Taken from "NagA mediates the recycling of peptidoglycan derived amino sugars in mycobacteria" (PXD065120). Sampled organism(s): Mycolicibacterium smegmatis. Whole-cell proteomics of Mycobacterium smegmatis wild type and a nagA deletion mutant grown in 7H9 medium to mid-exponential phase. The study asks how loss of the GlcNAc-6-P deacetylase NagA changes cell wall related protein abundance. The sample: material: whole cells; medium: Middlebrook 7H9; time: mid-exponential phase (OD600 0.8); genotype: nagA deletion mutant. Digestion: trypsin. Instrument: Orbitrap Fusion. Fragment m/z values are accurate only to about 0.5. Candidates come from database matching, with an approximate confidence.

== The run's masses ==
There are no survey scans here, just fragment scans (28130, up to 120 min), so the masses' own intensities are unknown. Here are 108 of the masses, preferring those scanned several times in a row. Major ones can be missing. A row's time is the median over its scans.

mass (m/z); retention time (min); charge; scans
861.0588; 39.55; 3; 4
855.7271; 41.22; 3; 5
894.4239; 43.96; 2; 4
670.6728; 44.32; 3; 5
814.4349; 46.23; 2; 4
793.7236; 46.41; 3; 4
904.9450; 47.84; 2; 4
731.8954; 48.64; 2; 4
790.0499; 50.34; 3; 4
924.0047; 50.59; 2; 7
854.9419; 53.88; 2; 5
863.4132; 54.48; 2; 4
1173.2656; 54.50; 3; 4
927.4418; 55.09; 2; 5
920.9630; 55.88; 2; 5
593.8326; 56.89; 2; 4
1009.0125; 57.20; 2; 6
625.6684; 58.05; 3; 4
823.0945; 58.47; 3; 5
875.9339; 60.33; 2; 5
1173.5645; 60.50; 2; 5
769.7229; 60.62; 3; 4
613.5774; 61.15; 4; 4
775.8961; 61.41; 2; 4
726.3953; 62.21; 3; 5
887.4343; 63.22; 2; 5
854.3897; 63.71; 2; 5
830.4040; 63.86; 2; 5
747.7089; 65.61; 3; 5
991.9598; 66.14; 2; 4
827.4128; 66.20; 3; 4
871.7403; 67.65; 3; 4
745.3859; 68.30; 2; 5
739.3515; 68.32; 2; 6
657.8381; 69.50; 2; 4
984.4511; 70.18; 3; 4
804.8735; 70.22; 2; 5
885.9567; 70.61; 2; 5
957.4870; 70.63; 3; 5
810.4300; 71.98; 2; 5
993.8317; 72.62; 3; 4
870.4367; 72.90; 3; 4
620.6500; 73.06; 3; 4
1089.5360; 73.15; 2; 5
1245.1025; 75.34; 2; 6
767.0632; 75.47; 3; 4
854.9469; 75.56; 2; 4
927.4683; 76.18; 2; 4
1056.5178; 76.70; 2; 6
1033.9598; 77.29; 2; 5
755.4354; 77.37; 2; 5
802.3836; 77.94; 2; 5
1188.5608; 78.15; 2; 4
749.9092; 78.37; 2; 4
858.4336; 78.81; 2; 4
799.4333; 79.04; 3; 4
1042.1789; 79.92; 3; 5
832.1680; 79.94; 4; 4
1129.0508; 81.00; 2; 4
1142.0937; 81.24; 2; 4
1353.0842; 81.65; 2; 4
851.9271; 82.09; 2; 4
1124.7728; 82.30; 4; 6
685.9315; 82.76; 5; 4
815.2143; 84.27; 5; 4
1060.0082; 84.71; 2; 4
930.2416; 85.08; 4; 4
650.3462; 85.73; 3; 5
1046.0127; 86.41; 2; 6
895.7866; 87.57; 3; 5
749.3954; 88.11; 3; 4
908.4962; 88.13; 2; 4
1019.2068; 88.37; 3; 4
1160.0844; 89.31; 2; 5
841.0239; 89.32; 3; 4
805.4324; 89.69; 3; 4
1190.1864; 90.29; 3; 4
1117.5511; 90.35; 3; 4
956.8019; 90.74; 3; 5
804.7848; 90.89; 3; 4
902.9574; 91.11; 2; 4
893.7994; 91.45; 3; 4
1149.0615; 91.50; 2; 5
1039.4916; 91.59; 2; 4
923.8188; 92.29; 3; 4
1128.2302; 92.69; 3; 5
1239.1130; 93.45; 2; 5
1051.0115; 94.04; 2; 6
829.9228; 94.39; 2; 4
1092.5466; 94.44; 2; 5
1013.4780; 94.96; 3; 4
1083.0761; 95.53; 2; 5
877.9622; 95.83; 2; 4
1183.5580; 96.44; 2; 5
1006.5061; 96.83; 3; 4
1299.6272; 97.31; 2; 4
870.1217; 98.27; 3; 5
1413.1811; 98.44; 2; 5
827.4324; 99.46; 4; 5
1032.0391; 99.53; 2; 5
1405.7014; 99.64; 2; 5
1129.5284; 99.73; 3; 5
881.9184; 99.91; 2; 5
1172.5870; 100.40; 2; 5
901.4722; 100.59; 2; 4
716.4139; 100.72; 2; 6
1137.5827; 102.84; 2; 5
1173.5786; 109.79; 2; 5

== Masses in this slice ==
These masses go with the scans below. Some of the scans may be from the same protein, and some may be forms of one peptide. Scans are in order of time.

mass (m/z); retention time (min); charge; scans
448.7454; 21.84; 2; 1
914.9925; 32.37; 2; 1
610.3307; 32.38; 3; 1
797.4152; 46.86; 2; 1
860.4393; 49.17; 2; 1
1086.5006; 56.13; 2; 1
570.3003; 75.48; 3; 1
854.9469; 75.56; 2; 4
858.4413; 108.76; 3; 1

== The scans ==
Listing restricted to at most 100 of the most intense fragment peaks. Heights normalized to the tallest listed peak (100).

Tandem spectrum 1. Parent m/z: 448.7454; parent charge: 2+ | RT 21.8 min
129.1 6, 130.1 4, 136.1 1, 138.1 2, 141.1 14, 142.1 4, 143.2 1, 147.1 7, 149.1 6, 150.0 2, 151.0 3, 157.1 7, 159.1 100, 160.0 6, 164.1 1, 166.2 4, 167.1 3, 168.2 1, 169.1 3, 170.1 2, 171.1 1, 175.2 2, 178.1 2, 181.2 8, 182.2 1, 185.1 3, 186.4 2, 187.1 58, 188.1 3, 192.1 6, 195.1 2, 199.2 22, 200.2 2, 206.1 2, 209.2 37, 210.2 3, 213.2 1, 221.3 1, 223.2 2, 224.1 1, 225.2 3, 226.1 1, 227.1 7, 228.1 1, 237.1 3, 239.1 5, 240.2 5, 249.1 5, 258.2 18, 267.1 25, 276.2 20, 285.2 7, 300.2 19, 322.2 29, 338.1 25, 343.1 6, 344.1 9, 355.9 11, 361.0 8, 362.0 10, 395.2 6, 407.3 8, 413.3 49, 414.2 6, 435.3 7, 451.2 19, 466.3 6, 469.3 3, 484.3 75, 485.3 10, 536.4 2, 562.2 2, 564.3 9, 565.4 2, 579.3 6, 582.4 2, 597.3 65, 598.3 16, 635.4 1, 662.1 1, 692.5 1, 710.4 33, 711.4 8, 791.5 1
Marked peaks: y1+ +K = 147.1; y2+ +E = 276.2; y4+ +AH = 484.3; y5+ +I = 597.3; y6+ +L = 710.4; y6++ = 355.9; b2+ +DA = 187.1; b3+ +L = 300.2; y1-H2O+ = 129.1; y2-H2O+ = 258.2; y5-H2O+ = 579.3; b2-H2O+ = 169.1; a2+ = 159.1; y3+ or b4+ = 413.3; y4+ iso1 = 485.3; y5+ iso1 = 598.3; y6+ iso1 = 711.4
Proposed peptides:
#1 DALIAHEK [firm]
Source protein: D-aminopeptidase (MSMEG_2092, A0QU64)

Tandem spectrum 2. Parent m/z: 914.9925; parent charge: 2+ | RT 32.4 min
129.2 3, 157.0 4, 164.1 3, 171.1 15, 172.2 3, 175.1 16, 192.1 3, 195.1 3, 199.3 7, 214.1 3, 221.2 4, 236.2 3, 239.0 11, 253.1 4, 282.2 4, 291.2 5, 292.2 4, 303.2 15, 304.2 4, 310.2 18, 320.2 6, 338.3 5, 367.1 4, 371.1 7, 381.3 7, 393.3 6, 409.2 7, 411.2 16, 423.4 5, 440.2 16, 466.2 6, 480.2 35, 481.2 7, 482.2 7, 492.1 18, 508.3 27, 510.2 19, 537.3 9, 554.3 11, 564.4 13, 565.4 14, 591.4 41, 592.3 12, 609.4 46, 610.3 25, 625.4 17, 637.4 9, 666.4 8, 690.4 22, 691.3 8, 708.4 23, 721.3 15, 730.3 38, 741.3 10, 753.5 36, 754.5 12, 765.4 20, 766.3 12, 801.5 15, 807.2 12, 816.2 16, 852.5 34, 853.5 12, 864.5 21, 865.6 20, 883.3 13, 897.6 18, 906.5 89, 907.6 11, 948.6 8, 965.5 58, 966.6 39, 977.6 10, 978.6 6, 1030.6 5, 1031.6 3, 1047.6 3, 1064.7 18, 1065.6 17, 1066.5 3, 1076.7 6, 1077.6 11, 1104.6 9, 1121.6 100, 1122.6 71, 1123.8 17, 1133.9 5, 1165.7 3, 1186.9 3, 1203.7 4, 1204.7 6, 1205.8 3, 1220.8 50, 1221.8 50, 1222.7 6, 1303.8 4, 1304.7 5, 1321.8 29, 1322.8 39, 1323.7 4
Marked peaks: y1+ +R = 175.1; y3+ +GA = 303.2; y4+ +H = 440.2; y5+ +N = 554.3; y6+ +A = 625.4; y7+ +Q = 753.5; y8+ +V = 852.5; y9+ +L = 965.5; y10+ +V = 1064.7; y11+ +G = 1121.6; y12+ +V = 1220.8; y13+ +T = 1321.8; y14++ +H = 730.3; y16++ +GD = 816.2; b2+ +VV = 199.3; b5+ +GDH = 508.3; b6+ +T = 609.4; b7+ +V = 708.4; b8+ +G = 765.4; b9+ +V = 864.5; b10+ +L = 977.6; b11+ +V = 1076.7; b12+ +Q = 1204.7; y5-NH3+ = 537.3; y9-NH3+ = 948.6; y10-NH3+ = 1047.6; y11-NH3+ = 1104.6; y12-NH3+ = 1203.7; y13-H2O+ = 1303.8; y13-NH3+ = 1304.7; b6-H2O+ = 591.4; b7-H2O+ = 690.4; a2+ = 171.1; parent-H2O++ = 906.5; b6-H2O+ iso1 = 592.3; y7+ iso1 = 754.5; b8+ iso1 = 766.3; y8+ iso1 = 853.5; y9+ iso1 = 966.6; b10+ iso1 = 978.6; y11+ iso1 = 1122.6; b12+ iso1 = 1205.8
Proposed peptides:
#1 VVGDHTVGVLVQANHGAR [firm]
Source protein: D-aminopeptidase (MSMEG_2092, A0QU64)

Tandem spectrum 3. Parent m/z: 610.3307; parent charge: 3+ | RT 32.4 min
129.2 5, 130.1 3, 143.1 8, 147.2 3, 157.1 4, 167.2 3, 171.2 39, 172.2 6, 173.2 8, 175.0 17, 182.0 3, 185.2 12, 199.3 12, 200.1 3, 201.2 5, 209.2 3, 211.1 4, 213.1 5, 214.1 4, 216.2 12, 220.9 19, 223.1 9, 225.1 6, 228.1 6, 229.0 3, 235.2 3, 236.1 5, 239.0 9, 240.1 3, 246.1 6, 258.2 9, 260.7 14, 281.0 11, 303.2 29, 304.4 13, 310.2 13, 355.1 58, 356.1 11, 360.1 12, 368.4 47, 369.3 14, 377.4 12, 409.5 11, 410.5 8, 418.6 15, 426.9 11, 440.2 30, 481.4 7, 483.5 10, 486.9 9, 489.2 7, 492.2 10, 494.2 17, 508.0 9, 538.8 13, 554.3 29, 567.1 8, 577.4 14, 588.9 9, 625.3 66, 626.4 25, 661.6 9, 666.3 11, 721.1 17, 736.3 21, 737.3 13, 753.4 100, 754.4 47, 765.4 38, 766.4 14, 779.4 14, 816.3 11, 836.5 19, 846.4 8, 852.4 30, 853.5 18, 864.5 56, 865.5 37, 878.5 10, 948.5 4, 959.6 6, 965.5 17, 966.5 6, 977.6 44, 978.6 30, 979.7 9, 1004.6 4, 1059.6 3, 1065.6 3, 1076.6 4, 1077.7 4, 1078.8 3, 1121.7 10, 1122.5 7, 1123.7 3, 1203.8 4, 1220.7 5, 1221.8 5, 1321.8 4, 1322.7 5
Same neutral mass as scan 2, in a different charge state and at about the same time. Recurring here: scan 2's y6+, y7+, y8+, y9+, y11+, y12+, y13+ and y16++.
Marked peaks: y1+ +R = 175.0; y2+ +A = 246.1; y3+ +G = 303.2; y4+ +H = 440.2; y4++ = 220.9; y5+ +N = 554.3; y6+ +A = 625.3; y7+ +Q = 753.4; y7++ = 377.4; y8+ +V = 852.4; y8++ = 426.9; y9+ +L = 965.5; y9++ = 483.5; y11+ +GV = 1121.7; y12+ +V = 1220.7; y13+ +T = 1321.8; y13++ = 661.6; y16++ +GDH = 816.3; y17+++ +V = 577.4; b2+ +VV = 199.3; b7++ = 355.1; b8+ +G = 765.4; b9+ +V = 864.5; b10+ +L = 977.6; b10++ = 489.2; b11+ +V = 1076.6; b11++ = 538.8; y1-H2O+ = 157.1; y7-NH3+ = 736.3; y9-NH3+ = 948.5; b9-H2O+ = 846.4; b10-H2O+ = 959.6; a2+ = 171.2; y6+ iso1 = 626.4; y7-NH3+ iso1 = 737.3; y7+ iso1 = 754.4; b8+ iso1 = 766.4; y8+ iso1 = 853.5; y9+ iso1 = 966.5; b10+ iso1 = 978.6; y11+ iso1 = 1122.5; y12+ iso1 = 1221.8
Proposed peptides:
#1 VVGDHTVGVLVQANHGAR [firm]
Source protein: D-aminopeptidase (MSMEG_2092, A0QU64)

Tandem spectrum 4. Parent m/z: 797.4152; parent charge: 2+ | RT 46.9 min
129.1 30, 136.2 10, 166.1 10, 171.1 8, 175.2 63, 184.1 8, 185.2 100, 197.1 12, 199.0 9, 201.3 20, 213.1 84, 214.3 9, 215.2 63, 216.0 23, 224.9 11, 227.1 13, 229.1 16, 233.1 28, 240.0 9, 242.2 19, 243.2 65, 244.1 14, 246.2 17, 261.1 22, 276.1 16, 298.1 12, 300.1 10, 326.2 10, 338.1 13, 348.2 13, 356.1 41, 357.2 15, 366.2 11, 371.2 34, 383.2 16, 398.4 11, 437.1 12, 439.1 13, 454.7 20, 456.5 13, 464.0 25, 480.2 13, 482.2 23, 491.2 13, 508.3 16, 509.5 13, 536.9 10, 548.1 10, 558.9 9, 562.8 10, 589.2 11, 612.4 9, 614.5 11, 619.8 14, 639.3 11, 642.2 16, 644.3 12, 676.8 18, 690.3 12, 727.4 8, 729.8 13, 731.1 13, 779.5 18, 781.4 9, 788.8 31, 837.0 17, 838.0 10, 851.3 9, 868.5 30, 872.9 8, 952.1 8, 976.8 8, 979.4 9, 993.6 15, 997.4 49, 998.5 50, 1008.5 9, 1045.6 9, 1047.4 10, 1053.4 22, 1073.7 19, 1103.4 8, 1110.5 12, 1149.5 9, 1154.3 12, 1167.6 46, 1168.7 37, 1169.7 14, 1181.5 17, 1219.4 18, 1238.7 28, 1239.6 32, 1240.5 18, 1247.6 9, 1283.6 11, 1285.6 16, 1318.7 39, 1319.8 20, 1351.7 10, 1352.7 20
Marked peaks: y1+ +R = 175.2; y2+ +A = 246.2; y3+ +H = 383.2; y4+ +V = 482.2; y7+ +EQE = 868.5; y8+ +E = 997.4; y9+ +I = 1110.5; y10+ +G = 1167.6; y11+ +A = 1238.7; y11++ = 619.8; y12+ +L = 1351.7; b2+ +EI = 243.2; b3+ +L = 356.1; y2-NH3+ = 229.1; y3-NH3+ = 366.2; y10-H2O+ = 1149.5; b3-H2O+ = 338.1; a2+ = 215.2; parent-H2O++ = 788.8; y10+ iso1 = 1168.7
Proposed peptides:
#1 EILAGIEEQEVHAR [firm]
Source protein: Propanediol utilization: dehydratase, medium subunit (MSMEG_1548, A0QSP2)

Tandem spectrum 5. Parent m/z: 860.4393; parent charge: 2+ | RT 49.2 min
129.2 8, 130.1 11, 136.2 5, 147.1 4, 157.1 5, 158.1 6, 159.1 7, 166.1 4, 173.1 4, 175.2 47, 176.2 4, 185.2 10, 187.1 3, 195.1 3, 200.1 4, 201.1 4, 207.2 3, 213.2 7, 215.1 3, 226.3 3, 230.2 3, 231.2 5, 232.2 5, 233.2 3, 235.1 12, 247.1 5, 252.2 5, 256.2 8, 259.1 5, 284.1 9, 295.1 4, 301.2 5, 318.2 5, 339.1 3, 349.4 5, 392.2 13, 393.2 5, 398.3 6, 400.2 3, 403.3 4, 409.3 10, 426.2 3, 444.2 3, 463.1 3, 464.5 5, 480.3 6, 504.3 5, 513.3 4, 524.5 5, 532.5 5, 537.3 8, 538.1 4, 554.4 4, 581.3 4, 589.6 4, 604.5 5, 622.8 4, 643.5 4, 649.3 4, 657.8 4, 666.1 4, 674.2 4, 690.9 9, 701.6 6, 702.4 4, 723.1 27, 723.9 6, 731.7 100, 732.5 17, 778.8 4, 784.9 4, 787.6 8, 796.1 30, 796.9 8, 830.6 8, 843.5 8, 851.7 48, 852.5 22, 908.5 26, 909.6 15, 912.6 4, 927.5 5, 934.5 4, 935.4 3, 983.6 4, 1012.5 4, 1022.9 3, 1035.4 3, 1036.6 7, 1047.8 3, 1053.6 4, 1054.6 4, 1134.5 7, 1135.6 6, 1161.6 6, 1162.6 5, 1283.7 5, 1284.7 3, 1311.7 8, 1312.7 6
Marked peaks: y1+ +R = 175.2; y3+ +PH = 409.3; y4+ +A = 480.3; y8+ = 908.5; y12++ = 731.7; y13++ +E = 796.1; b2+ +EE = 259.1; b11+ = 1311.7; y1-H2O+ = 157.1; y1-NH3+ = 158.1; y3-NH3+ = 392.2; y10-NH3+ = 1161.6; a2+ = 231.2; a11+ = 1283.7; parent-H2O++ = 851.7; W immonium = 159.1; y3-NH3+ iso1 = 393.2; y10-NH3+ iso1 = 1162.6; b11+ iso1 = 1312.7
Proposed peptides:
#1 EEPWNRPLFAAPHR [firm]
Source protein: D-aminopeptidase (MSMEG_2092, A0QU64)

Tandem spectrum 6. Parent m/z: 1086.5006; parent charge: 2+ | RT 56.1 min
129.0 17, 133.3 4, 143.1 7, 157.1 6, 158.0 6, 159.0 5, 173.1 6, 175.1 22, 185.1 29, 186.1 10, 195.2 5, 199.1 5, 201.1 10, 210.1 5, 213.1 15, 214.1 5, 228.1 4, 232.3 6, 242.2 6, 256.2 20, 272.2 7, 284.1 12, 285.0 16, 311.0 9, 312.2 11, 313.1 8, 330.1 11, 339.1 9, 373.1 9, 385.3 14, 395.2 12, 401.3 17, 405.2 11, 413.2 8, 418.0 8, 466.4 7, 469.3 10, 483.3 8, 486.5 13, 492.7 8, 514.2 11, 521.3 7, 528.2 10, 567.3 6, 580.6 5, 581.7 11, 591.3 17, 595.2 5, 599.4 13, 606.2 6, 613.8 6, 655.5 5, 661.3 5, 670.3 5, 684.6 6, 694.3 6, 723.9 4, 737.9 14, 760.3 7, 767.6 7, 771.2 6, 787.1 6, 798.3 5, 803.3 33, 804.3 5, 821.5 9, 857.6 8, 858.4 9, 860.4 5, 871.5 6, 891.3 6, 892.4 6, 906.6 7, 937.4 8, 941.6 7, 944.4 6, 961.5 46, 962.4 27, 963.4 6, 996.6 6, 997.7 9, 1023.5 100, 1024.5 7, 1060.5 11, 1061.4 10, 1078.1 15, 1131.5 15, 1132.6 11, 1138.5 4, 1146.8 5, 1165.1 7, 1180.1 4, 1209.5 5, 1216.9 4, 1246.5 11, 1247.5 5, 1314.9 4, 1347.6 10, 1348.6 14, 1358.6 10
Marked peaks: y1+ +R = 175.1; y3+ +TE = 405.2; y5+ +AD = 591.3; y7+ +PD = 803.3; y9+ +GT = 961.5; y10+ +V = 1060.5; y11+ +A = 1131.5; y12+ +D = 1246.5; y13+ +T = 1347.6; y14++ +V = 723.9; b2+ +LA = 185.1; b3+ +A = 256.2; b4+ +E = 385.3; b5+ +E = 514.2; y9-NH3+ = 944.4; b10-H2O+ = 1023.5; y7+ iso1 = 804.3; y9+ iso1 = 962.4; b10-H2O+ iso1 = 1024.5; y11+ iso1 = 1132.6; y12+ iso1 = 1247.5
Proposed peptides:
#1 LAAEEPDVTDAVGTPDADTER [firm]
Source protein: PAS domain S-box/diguanylate cyclase (GGDEF) domain-containing protein (MSMEI_5198, I7G7D8)

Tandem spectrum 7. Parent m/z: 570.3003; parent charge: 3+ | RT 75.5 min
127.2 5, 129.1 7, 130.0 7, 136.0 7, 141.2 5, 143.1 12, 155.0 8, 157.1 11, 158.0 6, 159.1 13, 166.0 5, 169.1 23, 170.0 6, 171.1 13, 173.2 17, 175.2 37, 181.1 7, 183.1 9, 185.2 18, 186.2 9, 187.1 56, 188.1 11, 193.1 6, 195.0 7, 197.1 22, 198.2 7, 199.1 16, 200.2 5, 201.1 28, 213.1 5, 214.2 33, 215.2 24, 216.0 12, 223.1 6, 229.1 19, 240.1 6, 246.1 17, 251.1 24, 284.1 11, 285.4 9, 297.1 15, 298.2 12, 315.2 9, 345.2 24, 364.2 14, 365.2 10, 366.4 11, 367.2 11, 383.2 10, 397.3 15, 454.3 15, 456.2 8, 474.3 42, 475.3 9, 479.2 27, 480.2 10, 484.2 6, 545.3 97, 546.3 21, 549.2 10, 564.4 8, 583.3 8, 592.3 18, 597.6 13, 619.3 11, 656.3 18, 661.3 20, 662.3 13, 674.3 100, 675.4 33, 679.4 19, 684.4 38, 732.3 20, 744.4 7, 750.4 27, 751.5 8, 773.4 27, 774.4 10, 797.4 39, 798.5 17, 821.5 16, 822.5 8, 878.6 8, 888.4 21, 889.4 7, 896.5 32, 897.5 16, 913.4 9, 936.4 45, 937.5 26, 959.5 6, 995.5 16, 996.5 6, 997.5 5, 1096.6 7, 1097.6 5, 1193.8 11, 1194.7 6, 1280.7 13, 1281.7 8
Marked peaks: y1+ +R = 175.2; y2+ +A = 246.1; y3+ +V = 345.2; y3++ = 173.2; y4+ +E = 474.3; y5+ +A = 545.3; y6+ +E = 674.3; y7+ +V = 773.4; y8+ +D = 888.4; y9+ +A = 959.5; b2+ +LH = 251.1; b3+ +L = 364.2; b4+ +D = 479.2; b4++ = 240.1; b5+ +L = 592.3; b6+ +S = 679.4; b7+ +A = 750.4; b8+ +A = 821.5; b9+ +D = 936.4; b11++ +VE = 583.3; y1-H2O+ = 157.1; y2-NH3+ = 229.1; y4-H2O+ = 456.2; y6-H2O+ = 656.3; b6-H2O+ = 661.3; a2+ = 223.1; b14++ or b7-H2O+ = 732.3; y4+ iso1 = 475.3; y5+ iso1 = 546.3; y6+ iso1 = 675.4; b7+ iso1 = 751.5; y7+ iso1 = 774.4; b8+ iso1 = 822.5; y8+ iso1 = 889.4; b9+ iso1 = 937.5
Proposed peptides:
#1 LHLDLSAADVEAEVAR [firm]
Source protein: Glyoxalase family protein (MSMEG_5827, A0R4G7)

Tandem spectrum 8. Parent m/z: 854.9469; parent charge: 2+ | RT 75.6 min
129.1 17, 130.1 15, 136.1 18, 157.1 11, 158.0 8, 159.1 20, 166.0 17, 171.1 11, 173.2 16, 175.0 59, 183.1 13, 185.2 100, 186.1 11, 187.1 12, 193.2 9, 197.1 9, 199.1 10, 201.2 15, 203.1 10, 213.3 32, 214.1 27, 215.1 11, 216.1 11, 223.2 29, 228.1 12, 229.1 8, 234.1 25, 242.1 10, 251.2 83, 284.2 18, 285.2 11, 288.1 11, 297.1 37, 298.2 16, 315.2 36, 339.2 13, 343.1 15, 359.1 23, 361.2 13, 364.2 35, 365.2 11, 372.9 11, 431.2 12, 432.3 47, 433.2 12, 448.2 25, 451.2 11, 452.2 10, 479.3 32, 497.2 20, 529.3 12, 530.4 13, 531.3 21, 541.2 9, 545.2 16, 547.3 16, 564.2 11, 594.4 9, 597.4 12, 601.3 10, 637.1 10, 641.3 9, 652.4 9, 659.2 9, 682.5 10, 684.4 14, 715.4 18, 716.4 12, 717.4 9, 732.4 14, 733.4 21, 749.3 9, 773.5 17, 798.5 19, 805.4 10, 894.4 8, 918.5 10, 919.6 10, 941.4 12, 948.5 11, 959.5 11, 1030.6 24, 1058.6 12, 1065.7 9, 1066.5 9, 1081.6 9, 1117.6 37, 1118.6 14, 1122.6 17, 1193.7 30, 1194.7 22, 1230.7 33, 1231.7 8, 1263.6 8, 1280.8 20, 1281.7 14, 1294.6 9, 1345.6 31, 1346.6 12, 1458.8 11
The same neutral mass as scan 7, in a different charge state and at about the same time. The peaks in common include that scan's b2+, b3+, b4+, y1+, y5+, y7+ and y9+.
Marked peaks: y1+ +R = 175.0; y5+ = 545.2; y7+ +VE = 773.5; y9+ +AD = 959.5; y10+ +A = 1030.6; y11+ +S = 1117.6; y12+ +L = 1230.7; y13+ +D = 1345.6; y14+ +L = 1458.8; y15++ +H = 798.5; b2+ +LH = 251.2; b3+ +L = 364.2; b4+ +D = 479.3; y1-H2O+ = 157.1; y2-H2O+ = 228.1; b7-H2O+ = 732.4; b9-H2O+ = 918.5; a2+ = 223.2; a4+ = 451.2; b3+ iso1 = 365.2; y11+ iso1 = 1118.6; y12+ iso1 = 1231.7; y13+ iso1 = 1346.6
Proposed peptides:
#1 LHLDLSAADVEAEVAR [firm]
Source protein: Glyoxalase family protein (MSMEG_5827, A0R4G7)

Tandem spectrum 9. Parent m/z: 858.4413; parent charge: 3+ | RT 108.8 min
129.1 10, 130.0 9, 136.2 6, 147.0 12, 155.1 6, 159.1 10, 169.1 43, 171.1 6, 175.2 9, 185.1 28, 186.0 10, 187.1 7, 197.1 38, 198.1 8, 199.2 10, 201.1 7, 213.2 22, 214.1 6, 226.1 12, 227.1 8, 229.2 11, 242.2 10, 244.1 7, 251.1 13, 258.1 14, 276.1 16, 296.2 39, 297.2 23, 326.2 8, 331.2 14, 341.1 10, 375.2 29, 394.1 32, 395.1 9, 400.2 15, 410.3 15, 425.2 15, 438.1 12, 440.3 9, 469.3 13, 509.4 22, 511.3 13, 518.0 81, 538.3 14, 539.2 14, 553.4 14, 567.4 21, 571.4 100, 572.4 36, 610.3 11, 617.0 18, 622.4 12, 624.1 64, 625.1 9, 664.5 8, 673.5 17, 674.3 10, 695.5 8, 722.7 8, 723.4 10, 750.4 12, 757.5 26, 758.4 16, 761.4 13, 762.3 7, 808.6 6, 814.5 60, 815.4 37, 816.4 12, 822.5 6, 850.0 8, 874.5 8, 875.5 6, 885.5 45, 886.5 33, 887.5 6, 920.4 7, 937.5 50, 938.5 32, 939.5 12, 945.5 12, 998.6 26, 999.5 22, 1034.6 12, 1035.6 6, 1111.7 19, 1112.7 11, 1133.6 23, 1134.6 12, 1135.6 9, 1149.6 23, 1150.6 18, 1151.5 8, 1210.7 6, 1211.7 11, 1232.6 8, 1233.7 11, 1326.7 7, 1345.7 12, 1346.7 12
Marked peaks: y1+ +R = 175.2; y3+ +GV = 331.2; y7+ = 761.4; y8+ +I = 874.5; y9+ +A = 945.5; y13+ = 1326.7; b3+ +DYD = 394.1; a2+ = 251.1; Y immonium = 136.2; b3+ iso1 = 395.1; y7+ iso1 = 762.3
Proposed peptides:
#1 DYDIIIGDLQTGPLNAITDVDGVR [good]
Source protein: D-aminopeptidase (MSMEG_2092, A0QU64)

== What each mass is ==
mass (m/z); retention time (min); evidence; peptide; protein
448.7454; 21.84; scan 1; DALIAHEK; D-aminopeptidase (A0QU64)
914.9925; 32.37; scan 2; VVGDHTVGVLVQANHGAR; D-aminopeptidase (A0QU64)
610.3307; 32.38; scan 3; VVGDHTVGVLVQANHGAR; D-aminopeptidase (A0QU64)
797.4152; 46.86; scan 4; EILAGIEEQEVHAR; Propanediol utilization: dehydratase, medium subunit (A0QSP2)
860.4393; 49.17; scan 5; EEPWNRPLFAAPHR; D-aminopeptidase (A0QU64)
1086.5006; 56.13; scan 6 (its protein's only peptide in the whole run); LAAEEPDVTDAVGTPDADTER; PAS domain S-box/diguanylate cyclase (GGDEF) domain-containing protein (I7G7D8) (rests on one peptide)
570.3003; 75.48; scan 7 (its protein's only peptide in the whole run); LHLDLSAADVEAEVAR; Glyoxalase family protein (A0R4G7) (rests on one peptide)
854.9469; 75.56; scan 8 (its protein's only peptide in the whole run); LHLDLSAADVEAEVAR; Glyoxalase family protein (A0R4G7) (rests on one peptide)
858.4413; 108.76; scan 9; DYDIIIGDLQTGPLNAITDVDGVR; D-aminopeptidase (A0QU64)

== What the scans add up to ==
- Scans 1, 2, 3, 5 and 9: 4 peptides of D-aminopeptidase (MSMEG_2092, A0QU64). These scans cover residues 6-29, 60-73, 109-116 and 189-206 of its 367 residues.